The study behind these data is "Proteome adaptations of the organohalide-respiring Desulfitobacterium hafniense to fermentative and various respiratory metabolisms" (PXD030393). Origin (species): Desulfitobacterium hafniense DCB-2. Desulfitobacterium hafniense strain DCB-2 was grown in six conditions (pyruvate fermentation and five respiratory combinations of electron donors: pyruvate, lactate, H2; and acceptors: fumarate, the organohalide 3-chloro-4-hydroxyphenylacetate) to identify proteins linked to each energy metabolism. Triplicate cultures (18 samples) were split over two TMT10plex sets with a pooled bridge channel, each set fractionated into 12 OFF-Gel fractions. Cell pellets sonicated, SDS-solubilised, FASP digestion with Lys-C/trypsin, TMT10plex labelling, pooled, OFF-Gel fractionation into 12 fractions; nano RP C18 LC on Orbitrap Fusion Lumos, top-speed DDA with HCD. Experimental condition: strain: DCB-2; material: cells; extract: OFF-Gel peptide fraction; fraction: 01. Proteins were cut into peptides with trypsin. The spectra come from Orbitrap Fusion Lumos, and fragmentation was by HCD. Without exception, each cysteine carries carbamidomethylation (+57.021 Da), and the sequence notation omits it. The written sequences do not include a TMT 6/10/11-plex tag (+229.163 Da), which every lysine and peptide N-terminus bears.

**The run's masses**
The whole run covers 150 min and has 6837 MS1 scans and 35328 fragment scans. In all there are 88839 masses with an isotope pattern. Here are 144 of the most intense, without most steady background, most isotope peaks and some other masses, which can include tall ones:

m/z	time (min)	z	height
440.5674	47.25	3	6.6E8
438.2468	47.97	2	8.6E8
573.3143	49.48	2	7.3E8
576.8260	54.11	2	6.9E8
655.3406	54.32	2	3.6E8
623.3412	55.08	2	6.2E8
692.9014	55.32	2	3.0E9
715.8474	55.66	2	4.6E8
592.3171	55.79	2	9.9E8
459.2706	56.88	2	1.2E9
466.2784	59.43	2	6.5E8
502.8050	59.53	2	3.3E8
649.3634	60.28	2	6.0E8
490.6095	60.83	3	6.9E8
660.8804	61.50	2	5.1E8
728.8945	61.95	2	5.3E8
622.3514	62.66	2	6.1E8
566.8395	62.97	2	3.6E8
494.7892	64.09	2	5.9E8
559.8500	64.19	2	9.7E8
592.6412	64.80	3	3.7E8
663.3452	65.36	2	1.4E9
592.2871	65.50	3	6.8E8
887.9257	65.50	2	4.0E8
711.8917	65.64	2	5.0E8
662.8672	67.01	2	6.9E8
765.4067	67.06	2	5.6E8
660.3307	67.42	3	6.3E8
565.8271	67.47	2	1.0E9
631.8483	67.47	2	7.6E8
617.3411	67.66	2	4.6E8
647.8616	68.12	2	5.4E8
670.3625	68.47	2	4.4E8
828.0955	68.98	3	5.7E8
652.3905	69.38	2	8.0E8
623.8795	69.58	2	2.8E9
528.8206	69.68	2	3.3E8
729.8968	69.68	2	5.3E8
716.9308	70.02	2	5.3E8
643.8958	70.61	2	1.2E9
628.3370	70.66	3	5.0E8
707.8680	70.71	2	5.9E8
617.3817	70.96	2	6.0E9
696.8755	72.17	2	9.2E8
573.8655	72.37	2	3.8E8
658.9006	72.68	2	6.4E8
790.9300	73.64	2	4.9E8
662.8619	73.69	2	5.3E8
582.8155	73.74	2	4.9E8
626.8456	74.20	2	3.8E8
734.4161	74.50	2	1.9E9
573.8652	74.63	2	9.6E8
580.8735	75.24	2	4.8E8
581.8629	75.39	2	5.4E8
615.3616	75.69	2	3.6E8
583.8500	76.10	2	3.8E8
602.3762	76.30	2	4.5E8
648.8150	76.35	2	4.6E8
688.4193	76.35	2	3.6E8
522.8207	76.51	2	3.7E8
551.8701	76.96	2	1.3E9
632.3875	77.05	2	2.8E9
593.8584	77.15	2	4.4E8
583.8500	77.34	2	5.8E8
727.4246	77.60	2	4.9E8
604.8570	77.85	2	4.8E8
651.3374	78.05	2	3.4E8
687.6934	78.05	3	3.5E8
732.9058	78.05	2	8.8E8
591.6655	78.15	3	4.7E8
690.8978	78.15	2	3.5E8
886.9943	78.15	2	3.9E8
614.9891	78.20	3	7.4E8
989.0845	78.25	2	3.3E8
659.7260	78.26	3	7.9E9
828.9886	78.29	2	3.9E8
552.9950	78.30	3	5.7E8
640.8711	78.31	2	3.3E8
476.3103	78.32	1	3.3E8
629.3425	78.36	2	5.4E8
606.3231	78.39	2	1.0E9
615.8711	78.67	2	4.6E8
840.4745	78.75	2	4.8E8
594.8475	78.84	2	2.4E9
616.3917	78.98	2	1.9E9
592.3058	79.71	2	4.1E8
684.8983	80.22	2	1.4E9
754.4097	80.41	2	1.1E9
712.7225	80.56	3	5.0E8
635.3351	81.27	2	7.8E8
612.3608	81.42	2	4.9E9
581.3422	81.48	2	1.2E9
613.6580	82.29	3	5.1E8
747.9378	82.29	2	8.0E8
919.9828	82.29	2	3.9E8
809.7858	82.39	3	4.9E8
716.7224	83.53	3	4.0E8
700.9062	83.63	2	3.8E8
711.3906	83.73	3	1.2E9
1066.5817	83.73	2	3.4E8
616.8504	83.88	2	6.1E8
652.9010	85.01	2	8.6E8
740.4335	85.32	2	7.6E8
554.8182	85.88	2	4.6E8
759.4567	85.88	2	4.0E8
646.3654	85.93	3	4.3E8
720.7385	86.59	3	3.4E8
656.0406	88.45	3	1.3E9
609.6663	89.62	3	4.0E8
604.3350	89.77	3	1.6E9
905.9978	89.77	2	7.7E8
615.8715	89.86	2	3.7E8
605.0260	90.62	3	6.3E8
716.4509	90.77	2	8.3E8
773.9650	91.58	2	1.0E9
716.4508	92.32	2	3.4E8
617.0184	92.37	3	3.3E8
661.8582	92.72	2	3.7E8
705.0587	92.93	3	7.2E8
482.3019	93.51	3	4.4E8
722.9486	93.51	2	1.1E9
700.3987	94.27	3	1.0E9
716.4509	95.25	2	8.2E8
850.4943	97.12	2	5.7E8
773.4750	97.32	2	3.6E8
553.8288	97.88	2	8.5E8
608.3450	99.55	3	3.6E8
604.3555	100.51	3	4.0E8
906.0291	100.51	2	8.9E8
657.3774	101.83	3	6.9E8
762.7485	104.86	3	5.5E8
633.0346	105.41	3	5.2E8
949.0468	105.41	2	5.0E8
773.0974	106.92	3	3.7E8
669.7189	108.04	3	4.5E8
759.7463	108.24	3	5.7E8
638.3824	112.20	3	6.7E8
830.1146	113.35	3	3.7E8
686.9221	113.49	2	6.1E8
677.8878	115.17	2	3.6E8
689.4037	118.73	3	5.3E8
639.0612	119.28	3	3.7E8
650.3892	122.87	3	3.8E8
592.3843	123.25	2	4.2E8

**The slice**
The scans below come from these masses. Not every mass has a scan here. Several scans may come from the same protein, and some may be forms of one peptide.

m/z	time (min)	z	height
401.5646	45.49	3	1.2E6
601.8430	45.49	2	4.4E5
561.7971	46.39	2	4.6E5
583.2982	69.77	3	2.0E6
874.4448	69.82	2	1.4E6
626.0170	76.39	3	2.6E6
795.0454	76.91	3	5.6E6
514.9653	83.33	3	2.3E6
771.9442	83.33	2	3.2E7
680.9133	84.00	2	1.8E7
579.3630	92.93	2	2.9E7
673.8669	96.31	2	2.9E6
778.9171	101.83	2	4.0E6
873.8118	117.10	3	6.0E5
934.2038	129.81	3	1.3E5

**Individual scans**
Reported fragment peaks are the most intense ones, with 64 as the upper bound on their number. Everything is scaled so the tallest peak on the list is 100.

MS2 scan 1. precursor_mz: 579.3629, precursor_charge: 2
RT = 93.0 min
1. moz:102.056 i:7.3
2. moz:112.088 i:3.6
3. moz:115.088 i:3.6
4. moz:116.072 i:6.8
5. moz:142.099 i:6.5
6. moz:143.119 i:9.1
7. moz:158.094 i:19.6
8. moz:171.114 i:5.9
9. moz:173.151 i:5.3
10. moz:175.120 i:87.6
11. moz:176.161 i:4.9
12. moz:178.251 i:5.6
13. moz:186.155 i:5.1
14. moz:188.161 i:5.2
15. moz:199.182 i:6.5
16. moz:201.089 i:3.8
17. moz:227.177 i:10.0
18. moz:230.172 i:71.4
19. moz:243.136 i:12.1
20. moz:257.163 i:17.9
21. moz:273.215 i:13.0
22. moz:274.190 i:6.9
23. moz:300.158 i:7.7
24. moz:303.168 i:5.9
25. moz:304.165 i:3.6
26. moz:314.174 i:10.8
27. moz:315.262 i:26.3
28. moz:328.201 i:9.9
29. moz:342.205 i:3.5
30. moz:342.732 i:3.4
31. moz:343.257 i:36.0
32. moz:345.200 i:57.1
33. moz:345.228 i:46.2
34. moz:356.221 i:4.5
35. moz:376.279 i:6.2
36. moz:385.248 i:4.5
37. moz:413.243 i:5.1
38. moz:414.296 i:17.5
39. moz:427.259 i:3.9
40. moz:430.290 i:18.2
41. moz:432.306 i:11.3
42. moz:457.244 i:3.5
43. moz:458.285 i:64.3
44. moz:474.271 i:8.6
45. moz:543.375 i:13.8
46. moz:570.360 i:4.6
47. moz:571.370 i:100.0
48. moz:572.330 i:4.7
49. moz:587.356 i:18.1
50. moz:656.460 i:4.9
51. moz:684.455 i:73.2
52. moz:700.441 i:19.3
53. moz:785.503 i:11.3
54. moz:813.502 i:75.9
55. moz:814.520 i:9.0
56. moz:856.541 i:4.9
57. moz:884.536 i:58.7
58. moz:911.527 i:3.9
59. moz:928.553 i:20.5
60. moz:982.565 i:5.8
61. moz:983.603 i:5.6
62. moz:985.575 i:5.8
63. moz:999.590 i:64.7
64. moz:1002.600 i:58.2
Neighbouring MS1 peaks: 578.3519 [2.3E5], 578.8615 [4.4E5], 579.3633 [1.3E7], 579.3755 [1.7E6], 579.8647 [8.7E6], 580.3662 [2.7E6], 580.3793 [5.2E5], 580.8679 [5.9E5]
Peak identities:
| m/z | ion |
|---|---|
| 175.120 | y1 +R |
| 274.190 | y2 +V |
| 345.228 | y3 +A |
| 474.271 | y4 +E |
| 587.356 | y5 +L |
| 700.441 | y6 +I |
| 345.200 | b1 +D |
| 458.285 | b2 +L |
| 571.370 | b3 +I |
| 684.455 | b4 +L |
| 813.502 | b5 +E |
| 884.536 | b6 +A |
| 983.603 | b7 +V |
| 158.094 | y1-NH3 |
| 257.163 | y2-NH3 |
| 328.201 | y3-NH3 |
| 457.244 | y4-NH3 |
| 430.290 | a2 |
| 543.375 | a3 |
| 656.460 | a4 |
| 785.503 | a5 |
| 856.541 | a6 |
| 570.360 | p-H2O++ |
| 143.119 | int. AV-CO |
| 171.114 | int. AV |
| 199.182 | int. LI-CO |
| 201.089 | int. EA |
| 227.177 | int. LI |
| 243.136 | int. LE |
| 300.158 | int. EAV |
| 314.174 | int. LEA |
| 356.221 | int. ILE |
| 413.243 | int. LEAV |
| 427.259 | int. ILEA |
| 102.056 | immonium E |
| 112.088 | immonium R-NH3 |
| 230.172 | intact tag |
Interpretation: DLILEAVR
Probability correct: 0.99
Protein: Helicase domain protein (Dhaf_0637, B8FV56)

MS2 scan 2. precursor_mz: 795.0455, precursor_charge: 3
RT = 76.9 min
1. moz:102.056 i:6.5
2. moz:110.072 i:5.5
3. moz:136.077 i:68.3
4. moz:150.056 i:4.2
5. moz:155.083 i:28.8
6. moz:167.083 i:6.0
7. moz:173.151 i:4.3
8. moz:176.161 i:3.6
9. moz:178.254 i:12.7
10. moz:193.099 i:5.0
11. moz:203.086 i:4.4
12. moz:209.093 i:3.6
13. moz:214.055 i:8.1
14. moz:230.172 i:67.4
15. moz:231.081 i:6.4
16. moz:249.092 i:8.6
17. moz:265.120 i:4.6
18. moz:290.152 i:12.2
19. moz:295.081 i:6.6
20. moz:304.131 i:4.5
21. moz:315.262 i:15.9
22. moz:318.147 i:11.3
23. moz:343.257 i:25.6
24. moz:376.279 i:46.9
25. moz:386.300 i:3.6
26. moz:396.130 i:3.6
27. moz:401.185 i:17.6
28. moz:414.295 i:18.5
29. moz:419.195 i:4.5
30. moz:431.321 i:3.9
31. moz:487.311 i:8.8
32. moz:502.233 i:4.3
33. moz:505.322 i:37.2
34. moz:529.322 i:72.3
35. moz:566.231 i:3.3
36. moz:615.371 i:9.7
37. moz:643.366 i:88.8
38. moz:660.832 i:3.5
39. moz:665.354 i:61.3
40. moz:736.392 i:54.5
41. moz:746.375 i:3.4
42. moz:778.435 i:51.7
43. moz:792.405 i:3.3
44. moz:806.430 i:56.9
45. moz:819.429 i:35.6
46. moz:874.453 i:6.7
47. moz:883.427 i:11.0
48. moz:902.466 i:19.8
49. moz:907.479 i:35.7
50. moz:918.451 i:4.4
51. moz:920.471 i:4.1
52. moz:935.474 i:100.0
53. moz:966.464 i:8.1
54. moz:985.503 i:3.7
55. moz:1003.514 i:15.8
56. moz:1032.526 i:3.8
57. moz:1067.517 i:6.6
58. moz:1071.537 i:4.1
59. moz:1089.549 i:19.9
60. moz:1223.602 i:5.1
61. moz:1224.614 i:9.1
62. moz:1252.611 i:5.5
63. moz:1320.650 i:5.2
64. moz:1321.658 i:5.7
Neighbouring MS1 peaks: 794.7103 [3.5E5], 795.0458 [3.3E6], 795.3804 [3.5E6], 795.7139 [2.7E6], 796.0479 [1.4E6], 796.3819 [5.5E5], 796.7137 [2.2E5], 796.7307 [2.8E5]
Peak identities:
| m/z | ion |
|---|---|
| 376.279 | y1 +K |
| 505.322 | y2 +E |
| 665.354 | y3 +C |
| 736.392 | y4 +A |
| 883.427 | y5 +M[Oxidation] |
| 343.257 | b1 +L |
| 414.295 | b2 +A |
| 529.322 | b3 +D |
| 643.366 | b4 +N |
| 806.430 | b5 +Y |
| 935.474 | b6 +E |
| 1032.526 | b7 +P |
| 1089.549 | b8 +G |
| 1252.611 | b9 +Y |
| 487.311 | y2-H2O |
| 819.429 | y5-CH4SO |
| 966.464 | y6-CH4SO |
| 1067.517 | y7-CH4SO |
| 918.451 | b6-NH3 |
| 1071.537 | b8-H2O |
| 315.262 | a1 |
| 386.300 | a2 |
| 615.371 | a4 |
| 778.435 | a5 |
| 907.479 | a6 |
| 1224.614 | a9 |
| 155.083 | int. PG |
| 231.081 | int. TM[Oxidation]-H2O |
| 249.092 | int. TM[Oxidation] |
| 265.120 | int. YT |
| 295.081 | int. M[Oxidation]M[Oxidation] |
| 318.147 | int. PGY |
| 396.130 | int. TM[Oxidation]M[Oxidation] |
| 419.195 | int. PGYT |
| 566.231 | int. PGYTM[Oxidation] |
| 102.056 | immonium E |
| 136.077 | immonium Y |
| 230.172 | intact tag |
Interpretation: LADNYEPGYTM[Oxidation]M[Oxidation]ACEK
Probability correct: 0.99
Protein: Uncharacterized protein (Dhaf_0997, B8FYH0)

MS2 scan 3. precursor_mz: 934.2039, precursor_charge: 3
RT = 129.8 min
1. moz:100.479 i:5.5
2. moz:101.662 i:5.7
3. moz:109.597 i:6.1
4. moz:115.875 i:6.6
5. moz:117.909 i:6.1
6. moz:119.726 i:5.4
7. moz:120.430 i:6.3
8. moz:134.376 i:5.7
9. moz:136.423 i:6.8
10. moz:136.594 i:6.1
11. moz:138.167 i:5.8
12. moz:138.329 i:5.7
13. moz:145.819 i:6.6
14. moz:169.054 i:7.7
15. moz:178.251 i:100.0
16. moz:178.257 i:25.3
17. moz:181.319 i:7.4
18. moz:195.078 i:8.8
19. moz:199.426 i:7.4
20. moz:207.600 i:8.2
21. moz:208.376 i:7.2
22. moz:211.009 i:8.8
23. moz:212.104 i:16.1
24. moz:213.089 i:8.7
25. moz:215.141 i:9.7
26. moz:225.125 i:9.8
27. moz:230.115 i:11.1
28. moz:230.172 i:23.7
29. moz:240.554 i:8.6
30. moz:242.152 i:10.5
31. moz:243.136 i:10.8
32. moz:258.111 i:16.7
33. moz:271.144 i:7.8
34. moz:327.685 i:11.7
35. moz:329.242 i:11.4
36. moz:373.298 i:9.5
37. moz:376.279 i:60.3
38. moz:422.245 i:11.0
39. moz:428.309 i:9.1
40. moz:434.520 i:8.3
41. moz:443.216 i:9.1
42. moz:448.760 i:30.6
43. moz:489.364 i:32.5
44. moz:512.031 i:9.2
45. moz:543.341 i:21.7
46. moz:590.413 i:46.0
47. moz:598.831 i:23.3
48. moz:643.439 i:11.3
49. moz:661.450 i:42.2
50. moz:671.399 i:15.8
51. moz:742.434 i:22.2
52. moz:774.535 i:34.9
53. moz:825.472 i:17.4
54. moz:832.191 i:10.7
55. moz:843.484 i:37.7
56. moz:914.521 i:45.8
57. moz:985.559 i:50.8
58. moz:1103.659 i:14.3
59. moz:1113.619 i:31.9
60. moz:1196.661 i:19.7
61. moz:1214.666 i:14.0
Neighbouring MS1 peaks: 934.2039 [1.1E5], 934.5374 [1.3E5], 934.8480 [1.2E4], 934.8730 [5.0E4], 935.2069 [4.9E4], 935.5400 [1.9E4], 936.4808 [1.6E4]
Peak identities:
| m/z | ion |
|---|---|
| 376.279 | y1 +K |
| 489.364 | y2 +L |
| 590.413 | y3 +T |
| 661.450 | y4 +A |
| 774.535 | y5 +I |
| 1103.659 | y8 +EAE |
| 329.242 | b1 +V |
| 428.309 | b2 +V |
| 543.341 | b3 +D |
| 671.399 | b4 +Q |
| 742.434 | b5 +A |
| 843.484 | b6 +T |
| 914.521 | b7 +A |
| 985.559 | b8 +A |
| 1113.619 | b9 +Q |
| 1214.666 | b10 +T |
| 643.439 | y4-H2O |
| 825.472 | b6-H2O |
| 1196.661 | b10-H2O |
| 212.104 | int. QT-H2O |
| 215.141 | int. TI |
| 225.125 | int. EL-H2O |
| 230.115 | int. QT |
| 242.152 | int. IQ |
| 243.136 | int. EL |
| 258.111 | int. QE |
| 271.144 | int. AAQ |
| 443.216 | int. ELEA |
| 230.172 | intact tag |
Interpretation: VVDQATAAQTIQELEAEIATLK
Probability correct: 0.99
Protein: Helicase domain protein (Dhaf_0637, B8FV56)

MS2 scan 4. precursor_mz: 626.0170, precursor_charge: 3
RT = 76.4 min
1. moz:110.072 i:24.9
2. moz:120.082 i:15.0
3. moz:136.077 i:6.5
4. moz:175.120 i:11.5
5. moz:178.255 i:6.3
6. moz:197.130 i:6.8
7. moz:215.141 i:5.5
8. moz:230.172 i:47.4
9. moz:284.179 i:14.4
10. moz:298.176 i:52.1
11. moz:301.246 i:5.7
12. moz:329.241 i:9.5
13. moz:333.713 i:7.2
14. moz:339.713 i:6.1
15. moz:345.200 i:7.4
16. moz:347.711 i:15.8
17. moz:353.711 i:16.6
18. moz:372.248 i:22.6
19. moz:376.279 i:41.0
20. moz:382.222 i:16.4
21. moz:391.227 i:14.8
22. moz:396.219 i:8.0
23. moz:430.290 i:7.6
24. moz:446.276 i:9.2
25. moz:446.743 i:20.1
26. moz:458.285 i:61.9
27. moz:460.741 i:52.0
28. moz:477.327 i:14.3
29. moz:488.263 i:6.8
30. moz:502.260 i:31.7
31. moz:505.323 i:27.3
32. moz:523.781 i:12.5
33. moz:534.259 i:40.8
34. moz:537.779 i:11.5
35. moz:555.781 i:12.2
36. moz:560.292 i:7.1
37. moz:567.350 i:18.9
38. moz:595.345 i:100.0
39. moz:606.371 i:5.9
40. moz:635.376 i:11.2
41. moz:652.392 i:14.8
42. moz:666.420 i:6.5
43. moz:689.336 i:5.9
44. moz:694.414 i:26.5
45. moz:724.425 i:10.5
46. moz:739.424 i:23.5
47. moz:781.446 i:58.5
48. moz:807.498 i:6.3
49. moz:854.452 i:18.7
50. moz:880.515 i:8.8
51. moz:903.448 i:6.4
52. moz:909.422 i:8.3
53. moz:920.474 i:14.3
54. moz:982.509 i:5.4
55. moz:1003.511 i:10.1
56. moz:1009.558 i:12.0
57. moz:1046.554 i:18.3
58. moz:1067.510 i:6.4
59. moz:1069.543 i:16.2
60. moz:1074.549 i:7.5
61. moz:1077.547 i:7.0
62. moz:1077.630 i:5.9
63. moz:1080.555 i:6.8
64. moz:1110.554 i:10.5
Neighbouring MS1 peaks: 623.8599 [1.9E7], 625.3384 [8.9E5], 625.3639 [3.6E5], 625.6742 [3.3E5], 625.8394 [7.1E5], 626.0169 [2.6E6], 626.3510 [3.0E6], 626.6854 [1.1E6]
Peak identities:
| m/z | ion |
|---|---|
| 376.279 | y1 +K |
| 505.323 | y2 +E |
| 652.392 | y3 +F |
| 739.424 | y4 +S |
| 854.452 | y5 +D |
| 982.509 | y6 +Q |
| 1069.543 | y7 +S |
| 329.241 | b1 +V |
| 458.285 | b2 +E |
| 595.345 | b3 +H |
| 298.176 | b3++ |
| 694.414 | b4 +V |
| 347.711 | b4++ |
| 807.498 | b5 +I |
| 301.246 | a1 |
| 430.290 | a2 |
| 567.350 | a3 |
| 666.420 | a4 |
| 110.072 | immonium H |
| 120.082 | immonium F |
| 230.172 | intact tag |
Interpretation: VEHVISQDSFEK
Probability correct: 0.99
Protein: Iron (Metal) dependent repressor, DtxR family (Dhaf_3457, B8FQ14)

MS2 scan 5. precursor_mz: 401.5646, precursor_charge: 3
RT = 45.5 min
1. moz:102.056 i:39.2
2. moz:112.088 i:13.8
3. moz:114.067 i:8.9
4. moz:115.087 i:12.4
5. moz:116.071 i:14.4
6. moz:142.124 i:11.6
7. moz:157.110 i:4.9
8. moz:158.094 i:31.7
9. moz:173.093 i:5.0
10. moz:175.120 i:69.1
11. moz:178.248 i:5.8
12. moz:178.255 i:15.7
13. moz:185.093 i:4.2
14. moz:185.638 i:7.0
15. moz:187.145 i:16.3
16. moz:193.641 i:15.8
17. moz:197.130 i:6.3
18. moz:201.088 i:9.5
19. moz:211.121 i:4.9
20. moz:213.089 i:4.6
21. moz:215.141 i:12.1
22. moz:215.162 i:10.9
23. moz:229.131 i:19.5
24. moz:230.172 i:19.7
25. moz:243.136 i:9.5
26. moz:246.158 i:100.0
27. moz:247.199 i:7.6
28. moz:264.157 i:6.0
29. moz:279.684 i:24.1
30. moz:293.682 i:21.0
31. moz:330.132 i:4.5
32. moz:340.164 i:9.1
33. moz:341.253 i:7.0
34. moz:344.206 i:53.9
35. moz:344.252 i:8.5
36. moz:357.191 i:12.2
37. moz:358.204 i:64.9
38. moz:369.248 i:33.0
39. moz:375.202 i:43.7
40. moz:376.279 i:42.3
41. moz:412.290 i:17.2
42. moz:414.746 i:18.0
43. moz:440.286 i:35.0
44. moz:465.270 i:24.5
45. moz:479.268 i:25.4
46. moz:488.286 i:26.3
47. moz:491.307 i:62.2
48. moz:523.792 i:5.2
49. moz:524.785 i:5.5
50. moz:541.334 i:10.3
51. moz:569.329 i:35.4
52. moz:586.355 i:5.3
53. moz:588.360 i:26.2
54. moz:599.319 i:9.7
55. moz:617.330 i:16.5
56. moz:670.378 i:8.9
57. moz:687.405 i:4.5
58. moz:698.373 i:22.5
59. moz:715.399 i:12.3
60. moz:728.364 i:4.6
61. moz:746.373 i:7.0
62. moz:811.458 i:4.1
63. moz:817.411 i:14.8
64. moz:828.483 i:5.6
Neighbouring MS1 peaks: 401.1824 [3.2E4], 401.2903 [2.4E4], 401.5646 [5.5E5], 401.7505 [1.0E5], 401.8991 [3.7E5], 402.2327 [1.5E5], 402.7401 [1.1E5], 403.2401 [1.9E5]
Peak identities:
| m/z | ion |
|---|---|
| 175.120 | y1 +R |
| 246.158 | y2 +A |
| 375.202 | y3 +E |
| 488.286 | y4 +L |
| 617.330 | y5 +E |
| 746.373 | y6 +E |
| 817.411 | y7 +A |
| 193.641 | b1++ +R |
| 586.355 | b3 +AE |
| 293.682 | b3++ |
| 715.399 | b4 +E |
| 358.204 | b4++ |
| 828.483 | b5 +L |
| 414.746 | b5++ |
| 479.268 | b6++ +E |
| 157.110 | y1-H2O |
| 158.094 | y1-NH3 |
| 229.131 | y2-NH3 |
| 357.191 | y3-H2O |
| 599.319 | y5-H2O |
| 728.364 | y6-H2O |
| 440.286 | b2-NH3 |
| 569.329 | b3-NH3 |
| 698.373 | b4-NH3 |
| 811.458 | b5-NH3 |
| 687.405 | a4 |
| 173.093 | int. AE-CO |
| 201.088 | int. AE |
| 215.141 | int. EL-CO |
| 243.136 | int. EL |
| 330.132 | int. AEE |
| 102.056 | immonium E |
| 112.088 | immonium R-NH3 |
| 230.172 | intact tag |
Interpretation: RAEELEAR
Probability correct: 0.99
Protein: Helicase domain protein (Dhaf_0637, B8FV56)

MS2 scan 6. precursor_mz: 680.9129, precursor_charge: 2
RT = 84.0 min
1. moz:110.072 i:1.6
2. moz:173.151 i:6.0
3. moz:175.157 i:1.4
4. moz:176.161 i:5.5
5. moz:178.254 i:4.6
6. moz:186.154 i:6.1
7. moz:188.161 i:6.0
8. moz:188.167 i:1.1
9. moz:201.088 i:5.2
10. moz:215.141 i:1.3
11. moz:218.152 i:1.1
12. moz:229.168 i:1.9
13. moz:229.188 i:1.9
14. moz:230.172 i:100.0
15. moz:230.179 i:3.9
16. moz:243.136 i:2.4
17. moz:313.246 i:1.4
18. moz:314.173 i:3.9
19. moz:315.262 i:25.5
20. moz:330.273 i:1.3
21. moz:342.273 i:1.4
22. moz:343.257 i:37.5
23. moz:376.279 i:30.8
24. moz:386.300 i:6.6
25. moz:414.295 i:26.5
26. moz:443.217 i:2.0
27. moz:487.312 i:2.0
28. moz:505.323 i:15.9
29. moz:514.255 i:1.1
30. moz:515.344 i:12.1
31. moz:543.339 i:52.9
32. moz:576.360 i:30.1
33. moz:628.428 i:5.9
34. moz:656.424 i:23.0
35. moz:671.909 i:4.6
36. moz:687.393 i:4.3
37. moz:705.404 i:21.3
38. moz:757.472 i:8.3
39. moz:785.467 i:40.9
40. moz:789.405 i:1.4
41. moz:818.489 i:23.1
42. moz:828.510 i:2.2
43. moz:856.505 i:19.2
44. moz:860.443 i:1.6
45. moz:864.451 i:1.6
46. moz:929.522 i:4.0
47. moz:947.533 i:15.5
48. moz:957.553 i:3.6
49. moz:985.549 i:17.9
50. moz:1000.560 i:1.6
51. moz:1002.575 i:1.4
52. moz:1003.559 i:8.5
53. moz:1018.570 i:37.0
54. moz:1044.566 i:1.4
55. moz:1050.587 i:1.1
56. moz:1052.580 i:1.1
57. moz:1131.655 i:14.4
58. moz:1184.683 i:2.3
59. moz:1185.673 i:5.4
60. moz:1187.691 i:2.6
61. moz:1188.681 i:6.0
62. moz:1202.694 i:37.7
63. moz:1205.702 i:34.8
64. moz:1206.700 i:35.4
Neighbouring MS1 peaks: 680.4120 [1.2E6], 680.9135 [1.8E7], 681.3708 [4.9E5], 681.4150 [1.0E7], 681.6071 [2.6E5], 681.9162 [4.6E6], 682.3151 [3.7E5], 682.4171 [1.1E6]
Peak identities:
| m/z | ion |
|---|---|
| 376.279 | y1 +K |
| 505.323 | y2 +E |
| 576.360 | y3 +A |
| 705.404 | y4 +E |
| 818.489 | y5 +L |
| 947.533 | y6 +E |
| 1018.570 | y7 +A |
| 343.257 | b1 +L |
| 414.295 | b2 +A |
| 543.339 | b3 +E |
| 656.424 | b4 +L |
| 785.467 | b5 +E |
| 856.505 | b6 +A |
| 985.549 | b7 +E |
| 487.312 | y2-H2O |
| 687.393 | y4-H2O |
| 929.522 | y6-H2O |
| 1000.560 | y7-H2O |
| 315.262 | a1 |
| 386.300 | a2 |
| 515.344 | a3 |
| 628.428 | a4 |
| 757.472 | a5 |
| 828.510 | a6 |
| 957.553 | a7 |
| 671.909 | p-H2O++ |
| 201.088 | int. AE |
| 215.141 | int. EL-CO |
| 243.136 | int. EL |
| 314.173 | int. AEL |
| 443.217 | int. AELE |
| 230.172 | intact tag |
Interpretation: LAELEAEK
Probability correct: 0.99
Protein: Helicase domain protein (Dhaf_0637, B8FV56)

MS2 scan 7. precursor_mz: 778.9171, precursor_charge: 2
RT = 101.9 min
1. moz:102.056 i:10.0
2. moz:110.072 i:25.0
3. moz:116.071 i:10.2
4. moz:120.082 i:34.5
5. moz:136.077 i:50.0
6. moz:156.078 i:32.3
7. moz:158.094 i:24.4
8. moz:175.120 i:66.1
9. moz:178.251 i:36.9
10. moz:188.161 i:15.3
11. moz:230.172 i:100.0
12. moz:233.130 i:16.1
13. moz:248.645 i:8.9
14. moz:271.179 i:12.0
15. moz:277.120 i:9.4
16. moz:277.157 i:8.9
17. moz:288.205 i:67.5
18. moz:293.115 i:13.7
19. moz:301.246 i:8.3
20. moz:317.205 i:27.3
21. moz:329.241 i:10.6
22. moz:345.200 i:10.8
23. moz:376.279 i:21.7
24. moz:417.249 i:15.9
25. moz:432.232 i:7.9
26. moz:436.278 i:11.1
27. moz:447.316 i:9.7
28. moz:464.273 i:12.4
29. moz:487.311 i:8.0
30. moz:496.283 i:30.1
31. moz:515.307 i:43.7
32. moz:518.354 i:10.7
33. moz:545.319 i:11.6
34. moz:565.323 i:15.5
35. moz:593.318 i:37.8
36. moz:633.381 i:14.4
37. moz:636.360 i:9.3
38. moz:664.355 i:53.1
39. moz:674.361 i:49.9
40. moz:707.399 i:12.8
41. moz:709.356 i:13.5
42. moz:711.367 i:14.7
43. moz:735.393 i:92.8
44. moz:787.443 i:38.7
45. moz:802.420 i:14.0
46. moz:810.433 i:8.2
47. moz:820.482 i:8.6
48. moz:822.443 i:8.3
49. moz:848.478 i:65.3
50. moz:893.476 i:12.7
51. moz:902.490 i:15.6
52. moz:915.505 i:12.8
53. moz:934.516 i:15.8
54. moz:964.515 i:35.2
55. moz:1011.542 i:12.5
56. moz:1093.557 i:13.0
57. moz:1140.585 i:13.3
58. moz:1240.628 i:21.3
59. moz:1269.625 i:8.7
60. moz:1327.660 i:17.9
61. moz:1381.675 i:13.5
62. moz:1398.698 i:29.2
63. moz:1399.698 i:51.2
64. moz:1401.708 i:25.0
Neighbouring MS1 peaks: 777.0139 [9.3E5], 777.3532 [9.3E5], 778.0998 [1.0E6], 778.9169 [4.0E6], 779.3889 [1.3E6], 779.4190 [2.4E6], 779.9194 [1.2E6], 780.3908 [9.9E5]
Peak identities:
| m/z | ion |
|---|---|
| 175.120 | y1 +R |
| 288.205 | y2 +L |
| 417.249 | y3 +E |
| 709.356 | y5 +YE |
| 822.443 | y6 +L |
| 893.476 | y7 +A |
| 964.515 | y8 +A |
| 1093.557 | y9 +E |
| 1240.628 | y10 +F |
| 317.205 | b1 +S |
| 464.273 | b2 +F |
| 593.318 | b3 +E |
| 664.355 | b4 +A |
| 735.393 | b5 +A |
| 848.478 | b6 +L |
| 1011.542 | b7 +Y |
| 1140.585 | b8 +E |
| 1269.625 | b9 +E |
| 158.094 | y1-NH3 |
| 271.179 | y2-NH3 |
| 436.278 | a2 |
| 565.323 | a3 |
| 636.360 | a4 |
| 707.399 | a5 |
| 820.482 | a6 |
| 277.120 | int. FE |
| 277.157 | int. LY |
| 293.115 | int. YE |
| 102.056 | immonium E |
| 120.082 | immonium F |
| 136.077 | immonium Y |
| 230.172 | intact tag |
Interpretation: SFEAALYEELR
Probability correct: 0.99
Protein: tRNA 2-selenouridine synthase (Dhaf_3130, B8G092)

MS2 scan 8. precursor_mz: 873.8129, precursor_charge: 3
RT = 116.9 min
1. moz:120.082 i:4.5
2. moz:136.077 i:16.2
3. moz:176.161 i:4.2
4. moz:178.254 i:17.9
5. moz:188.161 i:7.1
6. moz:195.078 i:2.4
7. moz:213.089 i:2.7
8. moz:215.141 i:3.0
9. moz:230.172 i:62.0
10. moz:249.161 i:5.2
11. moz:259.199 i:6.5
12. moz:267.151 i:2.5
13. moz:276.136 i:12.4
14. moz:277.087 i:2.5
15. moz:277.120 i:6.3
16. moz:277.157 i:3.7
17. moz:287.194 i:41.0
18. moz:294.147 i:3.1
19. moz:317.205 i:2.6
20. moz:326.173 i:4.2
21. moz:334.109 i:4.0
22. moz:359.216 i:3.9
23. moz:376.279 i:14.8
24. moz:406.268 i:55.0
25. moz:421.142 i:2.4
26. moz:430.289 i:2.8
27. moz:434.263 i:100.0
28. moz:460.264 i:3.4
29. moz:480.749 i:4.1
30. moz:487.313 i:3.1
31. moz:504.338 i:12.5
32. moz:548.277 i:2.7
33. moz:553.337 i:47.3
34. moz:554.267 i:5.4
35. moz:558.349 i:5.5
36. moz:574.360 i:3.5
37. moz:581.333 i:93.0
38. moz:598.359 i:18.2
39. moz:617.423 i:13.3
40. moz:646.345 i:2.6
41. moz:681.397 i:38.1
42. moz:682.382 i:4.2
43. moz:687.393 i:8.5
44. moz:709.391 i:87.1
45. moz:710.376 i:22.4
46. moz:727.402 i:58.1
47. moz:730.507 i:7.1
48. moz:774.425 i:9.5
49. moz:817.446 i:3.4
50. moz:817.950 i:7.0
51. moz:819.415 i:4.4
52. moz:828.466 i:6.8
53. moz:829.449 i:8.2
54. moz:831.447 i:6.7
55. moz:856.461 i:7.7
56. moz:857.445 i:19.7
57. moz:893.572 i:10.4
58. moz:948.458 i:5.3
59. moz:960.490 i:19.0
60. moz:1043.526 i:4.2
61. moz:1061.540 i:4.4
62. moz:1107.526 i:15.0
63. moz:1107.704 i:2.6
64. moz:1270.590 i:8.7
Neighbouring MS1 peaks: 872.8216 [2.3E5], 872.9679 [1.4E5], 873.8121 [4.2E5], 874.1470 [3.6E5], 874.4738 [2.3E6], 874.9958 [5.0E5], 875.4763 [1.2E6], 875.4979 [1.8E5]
Peak identities:
| m/z | ion |
|---|---|
| 376.279 | y1 +K |
| 504.338 | y2 +Q |
| 617.423 | y3 +L |
| 730.507 | y4 +I |
| 893.572 | y5 +Y |
| 1107.704 | y7 +TI |
| 317.205 | b1 +S |
| 430.289 | b2 +I |
| 558.349 | b3 +Q |
| 687.393 | b4 +E |
| 774.425 | b5 +S |
| 831.447 | b6 +G |
| 960.490 | b7 +E |
| 1107.526 | b8 +M[Oxidation] |
| 1270.590 | b9 +Y |
| 487.313 | y2-NH3 |
| 1043.526 | b8-CH4SO |
| 136.077 | immonium Y |
| 230.172 | intact tag |
Interpretation: SIQESGEM[Oxidation]YLETIYILQK
Probability correct: 0.99
Protein: Iron (Metal) dependent repressor, DtxR family (Dhaf_3457, B8FQ14)

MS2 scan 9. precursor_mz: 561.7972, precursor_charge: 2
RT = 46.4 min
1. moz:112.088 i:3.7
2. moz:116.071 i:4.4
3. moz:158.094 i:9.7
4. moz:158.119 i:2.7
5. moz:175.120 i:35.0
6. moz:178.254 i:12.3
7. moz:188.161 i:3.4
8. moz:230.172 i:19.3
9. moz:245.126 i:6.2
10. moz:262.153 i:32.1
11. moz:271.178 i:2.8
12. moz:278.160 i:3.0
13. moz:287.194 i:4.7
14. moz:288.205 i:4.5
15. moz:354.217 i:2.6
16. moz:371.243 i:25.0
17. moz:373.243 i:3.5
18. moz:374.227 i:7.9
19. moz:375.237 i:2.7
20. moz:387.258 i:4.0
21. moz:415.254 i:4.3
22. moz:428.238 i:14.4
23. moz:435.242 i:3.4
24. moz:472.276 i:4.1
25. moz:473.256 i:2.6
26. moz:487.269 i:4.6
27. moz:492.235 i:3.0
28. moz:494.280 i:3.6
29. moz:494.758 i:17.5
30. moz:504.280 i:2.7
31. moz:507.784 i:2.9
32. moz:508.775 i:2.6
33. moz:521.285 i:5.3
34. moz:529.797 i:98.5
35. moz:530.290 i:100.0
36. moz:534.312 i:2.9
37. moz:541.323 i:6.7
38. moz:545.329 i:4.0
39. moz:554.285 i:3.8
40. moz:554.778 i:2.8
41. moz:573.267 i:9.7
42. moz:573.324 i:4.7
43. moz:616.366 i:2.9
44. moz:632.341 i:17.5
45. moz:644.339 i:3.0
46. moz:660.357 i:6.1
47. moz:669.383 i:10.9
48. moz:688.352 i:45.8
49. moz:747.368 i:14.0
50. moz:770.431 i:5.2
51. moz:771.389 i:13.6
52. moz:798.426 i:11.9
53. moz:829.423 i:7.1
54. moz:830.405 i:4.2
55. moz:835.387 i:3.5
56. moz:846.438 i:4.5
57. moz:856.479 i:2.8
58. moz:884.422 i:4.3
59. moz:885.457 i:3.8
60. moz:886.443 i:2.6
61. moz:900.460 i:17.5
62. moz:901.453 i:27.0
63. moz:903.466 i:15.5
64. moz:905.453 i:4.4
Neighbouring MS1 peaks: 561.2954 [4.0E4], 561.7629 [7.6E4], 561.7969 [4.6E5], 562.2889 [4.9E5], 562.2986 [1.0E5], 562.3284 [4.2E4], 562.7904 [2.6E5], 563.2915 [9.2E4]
Peak identities:
| m/z | ion |
|---|---|
| 175.120 | y1 +R |
| 288.205 | y2 +L |
| 435.242 | y3 +M[Oxidation] |
| 287.194 | b1 +G |
| 415.254 | b2 +Q |
| 472.276 | b3 +G |
| 573.324 | b4 +T |
| 688.352 | b5 +D |
| 835.387 | b6 +M[Oxidation] |
| 158.094 | y1-NH3 |
| 271.178 | y2-NH3 |
| 371.243 | y3-CH4SO |
| 644.339 | y6-CH4SO |
| 771.389 | b6-CH4SO |
| 387.258 | a2 |
| 545.329 | a4 |
| 660.357 | a5 |
| 529.797 | p-CH4SO++ |
| 112.088 | immonium R-NH3 |
| 230.172 | intact tag |
Interpretation: GQGTDM[Oxidation]LR
Probability correct: 0.99
Protein: Uncharacterized protein (Dhaf_0997, B8FYH0)

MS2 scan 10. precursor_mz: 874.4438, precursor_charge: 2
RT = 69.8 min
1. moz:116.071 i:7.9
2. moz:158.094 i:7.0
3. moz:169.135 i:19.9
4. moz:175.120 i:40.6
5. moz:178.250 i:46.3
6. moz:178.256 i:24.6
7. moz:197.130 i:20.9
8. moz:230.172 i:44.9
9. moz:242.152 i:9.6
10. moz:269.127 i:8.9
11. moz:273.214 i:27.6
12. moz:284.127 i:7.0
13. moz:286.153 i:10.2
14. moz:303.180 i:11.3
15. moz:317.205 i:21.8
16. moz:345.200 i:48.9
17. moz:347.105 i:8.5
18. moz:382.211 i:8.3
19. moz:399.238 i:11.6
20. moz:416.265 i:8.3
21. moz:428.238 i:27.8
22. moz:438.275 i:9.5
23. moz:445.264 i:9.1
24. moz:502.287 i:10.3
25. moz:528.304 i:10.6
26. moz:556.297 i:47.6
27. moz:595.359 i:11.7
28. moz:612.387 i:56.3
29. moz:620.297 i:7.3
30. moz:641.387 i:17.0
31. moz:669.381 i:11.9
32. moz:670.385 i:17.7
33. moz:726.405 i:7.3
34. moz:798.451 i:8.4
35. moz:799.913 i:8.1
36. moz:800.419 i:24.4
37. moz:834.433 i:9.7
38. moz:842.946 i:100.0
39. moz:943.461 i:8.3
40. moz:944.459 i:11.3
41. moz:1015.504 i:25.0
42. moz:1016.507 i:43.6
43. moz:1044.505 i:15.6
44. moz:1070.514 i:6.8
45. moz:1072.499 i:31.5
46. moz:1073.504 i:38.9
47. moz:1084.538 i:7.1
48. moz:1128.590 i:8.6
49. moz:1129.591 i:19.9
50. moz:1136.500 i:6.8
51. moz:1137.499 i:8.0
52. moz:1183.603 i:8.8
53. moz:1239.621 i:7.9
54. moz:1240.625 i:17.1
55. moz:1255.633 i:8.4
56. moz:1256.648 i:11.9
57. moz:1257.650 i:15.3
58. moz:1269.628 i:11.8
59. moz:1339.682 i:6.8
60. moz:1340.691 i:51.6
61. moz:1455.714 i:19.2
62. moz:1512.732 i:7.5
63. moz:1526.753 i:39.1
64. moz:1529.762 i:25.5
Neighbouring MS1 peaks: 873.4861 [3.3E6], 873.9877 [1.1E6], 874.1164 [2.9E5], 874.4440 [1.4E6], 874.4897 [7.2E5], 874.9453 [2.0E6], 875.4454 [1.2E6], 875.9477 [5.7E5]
Peak identities:
| m/z | ion |
|---|---|
| 175.120 | y1 +R |
| 303.180 | y2 +Q |
| 416.265 | y3 +L |
| 612.387 | y5 +PV |
| 798.451 | y7 +GE |
| 1015.504 | y9 +GC |
| 1128.590 | y10 +I |
| 1256.648 | y11 +Q |
| 345.200 | b1 +D |
| 620.297 | b3 +M[Oxidation]Q |
| 1136.500 | b8 |
| 158.094 | y1-NH3 |
| 286.153 | y2-NH3 |
| 399.238 | y3-NH3 |
| 595.359 | y5-NH3 |
| 1239.621 | y11-NH3 |
| 1339.682 | y12-CH4SO |
| 428.238 | b2-CH4SO |
| 556.297 | b3-CH4SO |
| 669.381 | b4-CH4SO |
| 726.405 | b5-CH4SO |
| 943.461 | b7-CH4SO |
| 1072.499 | b8-CH4SO |
| 317.205 | a1 |
| 284.127 | int. GEP |
| 347.105 | int. CGE |
| 438.275 | int. PVLQ |
| 230.172 | intact tag |
| 1073.504 | b8-CH4SO M+1 |
| 1137.499 | b8 M+1 |
| 1257.650 | y11 M+1 |
Interpretation: DM[Oxidation]QIGCGEPVLQR
Probability correct: 0.99
Protein: Helicase domain protein (Dhaf_0637, B8FV56)

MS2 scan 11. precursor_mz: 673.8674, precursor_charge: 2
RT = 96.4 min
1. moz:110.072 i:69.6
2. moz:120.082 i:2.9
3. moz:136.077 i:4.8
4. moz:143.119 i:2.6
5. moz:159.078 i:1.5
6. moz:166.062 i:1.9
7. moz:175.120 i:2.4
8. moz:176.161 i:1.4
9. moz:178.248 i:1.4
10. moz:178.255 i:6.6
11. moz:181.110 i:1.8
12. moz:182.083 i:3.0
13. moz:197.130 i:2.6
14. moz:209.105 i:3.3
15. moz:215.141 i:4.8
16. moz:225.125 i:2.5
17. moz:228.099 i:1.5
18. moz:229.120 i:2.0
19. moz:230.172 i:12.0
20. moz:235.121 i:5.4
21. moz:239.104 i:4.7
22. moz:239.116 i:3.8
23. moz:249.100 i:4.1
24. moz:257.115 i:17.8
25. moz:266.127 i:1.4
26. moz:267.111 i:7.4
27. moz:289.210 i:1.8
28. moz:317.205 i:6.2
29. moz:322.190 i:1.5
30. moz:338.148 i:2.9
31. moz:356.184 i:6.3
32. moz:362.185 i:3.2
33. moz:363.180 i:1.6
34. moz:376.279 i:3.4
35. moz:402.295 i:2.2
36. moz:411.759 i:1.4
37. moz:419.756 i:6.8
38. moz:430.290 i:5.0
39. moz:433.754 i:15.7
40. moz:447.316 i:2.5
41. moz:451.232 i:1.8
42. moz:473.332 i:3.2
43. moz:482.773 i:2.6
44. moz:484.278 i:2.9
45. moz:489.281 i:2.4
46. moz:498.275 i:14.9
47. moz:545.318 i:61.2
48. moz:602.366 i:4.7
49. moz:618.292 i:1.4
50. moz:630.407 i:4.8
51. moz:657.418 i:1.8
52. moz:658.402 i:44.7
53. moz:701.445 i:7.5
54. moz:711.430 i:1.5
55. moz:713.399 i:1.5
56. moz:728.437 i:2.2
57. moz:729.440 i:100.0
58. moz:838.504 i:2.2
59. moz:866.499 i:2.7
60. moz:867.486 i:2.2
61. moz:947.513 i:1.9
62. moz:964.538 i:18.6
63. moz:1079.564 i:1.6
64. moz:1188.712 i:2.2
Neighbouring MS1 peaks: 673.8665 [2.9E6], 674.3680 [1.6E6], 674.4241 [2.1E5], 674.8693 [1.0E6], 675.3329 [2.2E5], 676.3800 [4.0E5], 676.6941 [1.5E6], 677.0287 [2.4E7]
Peak identities:
| m/z | ion |
|---|---|
| 182.083 | y1 +Y |
| 239.104 | y2 +G |
| 618.292 | y5 +HEL |
| 317.205 | b1 +S |
| 430.290 | b2 +I |
| 545.318 | b3 +D |
| 658.402 | b4 +I |
| 729.440 | b5 +A |
| 866.499 | b6 +H |
| 433.754 | b6++ |
| 498.275 | b7++ +E |
| 711.430 | b5-H2O |
| 289.210 | a1 |
| 402.295 | a2 |
| 630.407 | a4 |
| 701.445 | a5 |
| 838.504 | a6 |
| 181.110 | int. AH-CO |
| 209.105 | int. AH |
| 229.120 | int. ID |
| 239.116 | int. HE-CO |
| 249.100 | int. HE-H2O |
| 267.111 | int. HE |
| 322.190 | int. IAH |
| 338.148 | int. AHE |
| 451.232 | int. IAHE |
| 110.072 | immonium H |
| 136.077 | immonium Y |
| 230.172 | intact tag |
Interpretation: SIDIAHELGY
Probability correct: 0.99
Protein: Iron (Metal) dependent repressor, DtxR family (Dhaf_3457, B8FQ14)

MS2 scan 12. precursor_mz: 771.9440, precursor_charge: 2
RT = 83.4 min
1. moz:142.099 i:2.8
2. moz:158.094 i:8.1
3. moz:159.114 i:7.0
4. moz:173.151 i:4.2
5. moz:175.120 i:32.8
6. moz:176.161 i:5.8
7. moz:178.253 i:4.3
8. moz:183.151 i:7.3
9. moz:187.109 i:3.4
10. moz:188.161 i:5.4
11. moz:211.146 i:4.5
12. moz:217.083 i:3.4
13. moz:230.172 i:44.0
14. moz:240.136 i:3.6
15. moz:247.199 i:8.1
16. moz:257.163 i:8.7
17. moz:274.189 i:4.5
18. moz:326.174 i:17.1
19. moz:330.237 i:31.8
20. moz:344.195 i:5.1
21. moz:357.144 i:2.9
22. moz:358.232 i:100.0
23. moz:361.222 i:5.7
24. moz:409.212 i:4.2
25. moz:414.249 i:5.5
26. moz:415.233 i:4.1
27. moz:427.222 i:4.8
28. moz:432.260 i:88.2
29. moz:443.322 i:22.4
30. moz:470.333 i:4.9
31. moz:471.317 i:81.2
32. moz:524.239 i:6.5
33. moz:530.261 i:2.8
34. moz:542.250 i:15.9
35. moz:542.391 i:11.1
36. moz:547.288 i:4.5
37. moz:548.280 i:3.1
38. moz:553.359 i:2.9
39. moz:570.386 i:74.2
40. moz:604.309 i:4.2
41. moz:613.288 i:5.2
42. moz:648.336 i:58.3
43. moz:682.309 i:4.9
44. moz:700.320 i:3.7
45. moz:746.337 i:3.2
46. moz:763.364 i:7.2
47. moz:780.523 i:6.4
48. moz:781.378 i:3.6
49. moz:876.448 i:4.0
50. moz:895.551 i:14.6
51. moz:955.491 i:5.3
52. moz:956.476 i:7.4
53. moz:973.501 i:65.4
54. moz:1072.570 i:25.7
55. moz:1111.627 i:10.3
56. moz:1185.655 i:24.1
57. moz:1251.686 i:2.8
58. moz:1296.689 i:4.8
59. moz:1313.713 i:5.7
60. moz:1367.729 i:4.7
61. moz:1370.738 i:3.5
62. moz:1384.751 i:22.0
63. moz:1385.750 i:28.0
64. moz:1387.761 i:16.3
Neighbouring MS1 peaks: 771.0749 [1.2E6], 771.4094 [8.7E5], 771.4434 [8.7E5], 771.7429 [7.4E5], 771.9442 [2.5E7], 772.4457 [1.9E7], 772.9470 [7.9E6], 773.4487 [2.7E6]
Peak identities:
| m/z | ion |
|---|---|
| 175.120 | y1 +R |
| 274.189 | y2 +V |
| 361.222 | y3 +S |
| 432.260 | y4 +A |
| 547.288 | y5 +D |
| 648.336 | y6 +T |
| 763.364 | y7 +D |
| 876.448 | y8 +L |
| 973.501 | y9 +P |
| 1072.570 | y10 +V |
| 1185.655 | y11 +I |
| 358.232 | b1 +Q |
| 471.317 | b2 +I |
| 570.386 | b3 +V |
| 780.523 | b5 +PL |
| 895.551 | b6 +D |
| 1111.627 | b8 +TD |
| 158.094 | y1-NH3 |
| 257.163 | y2-NH3 |
| 344.195 | y3-NH3 |
| 414.249 | y4-H2O |
| 415.233 | y4-NH3 |
| 530.261 | y5-NH3 |
| 746.337 | y7-NH3 |
| 955.491 | y9-H2O |
| 956.476 | y9-NH3 |
| 553.359 | b3-NH3 |
| 1251.686 | b10-H2O |
| 330.237 | a1 |
| 443.322 | a2 |
| 542.391 | a3 |
| 159.114 | int. SV-CO |
| 183.151 | int. PL-CO |
| 187.109 | int. SV |
| 211.146 | int. PL |
| 217.083 | int. DT |
| 326.174 | int. PLD |
| 427.222 | int. PLDT |
| 542.250 | int. PLDTD |
| 613.288 | int. PLDTDA |
| 230.172 | intact tag |
Interpretation: QIVPLDTDASVR
Probability correct: 0.99
Protein: Uncharacterized protein (Dhaf_0997, B8FYH0)

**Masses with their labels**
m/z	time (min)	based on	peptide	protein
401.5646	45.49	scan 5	RAEELEAR	Helicase domain protein (B8FV56)
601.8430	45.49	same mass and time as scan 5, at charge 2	RAEELEAR	Helicase domain protein (B8FV56)
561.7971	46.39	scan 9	GQGTDM[Oxidation]LR	Uncharacterized protein (B8FYH0)
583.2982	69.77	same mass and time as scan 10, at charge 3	DM[Oxidation]QIGCGEPVLQR	Helicase domain protein (B8FV56)
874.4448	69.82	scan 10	DM[Oxidation]QIGCGEPVLQR	Helicase domain protein (B8FV56)
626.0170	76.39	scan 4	VEHVISQDSFEK	Iron (Metal) dependent repressor, DtxR family (B8FQ14)
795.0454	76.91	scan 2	LADNYEPGYTM[Oxidation]M[Oxidation]ACEK	Uncharacterized protein (B8FYH0)
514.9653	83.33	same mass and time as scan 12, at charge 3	QIVPLDTDASVR	Uncharacterized protein (B8FYH0)
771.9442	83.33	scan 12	QIVPLDTDASVR	Uncharacterized protein (B8FYH0)
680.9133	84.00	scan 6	LAELEAEK	Helicase domain protein (B8FV56)
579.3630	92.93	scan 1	DLILEAVR	Helicase domain protein (B8FV56)
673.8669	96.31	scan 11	SIDIAHELGY	Iron (Metal) dependent repressor, DtxR family (B8FQ14)
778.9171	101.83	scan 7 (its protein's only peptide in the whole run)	SFEAALYEELR	tRNA 2-selenouridine synthase (B8G092) (rests on one peptide)
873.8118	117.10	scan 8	SIQESGEM[Oxidation]YLETIYILQK	Iron (Metal) dependent repressor, DtxR family (B8FQ14)
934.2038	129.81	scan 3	VVDQATAAQTIQELEAEIATLK	Helicase domain protein (B8FV56)

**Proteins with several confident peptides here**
- Scans 1, 3, 5, 6 and 10: 5 peptides of Helicase domain protein (Dhaf_0637, B8FV56). These scans cover residues 439-460, 652-659, 758-770, 979-986 and 991-998 of its 1168 residues.
- Scans 2, 9 and 12: 3 peptides of Uncharacterized protein (Dhaf_0997, B8FYH0). These scans cover residues 24-31, 59-74 and 80-91 of its 111 residues.
- Scans 4, 8 and 11: 3 peptides of Iron (Metal) dependent repressor, DtxR family (Dhaf_3457, B8FQ14). These scans cover residues 2-19, 26-35 and 102-113 of its 126 residues.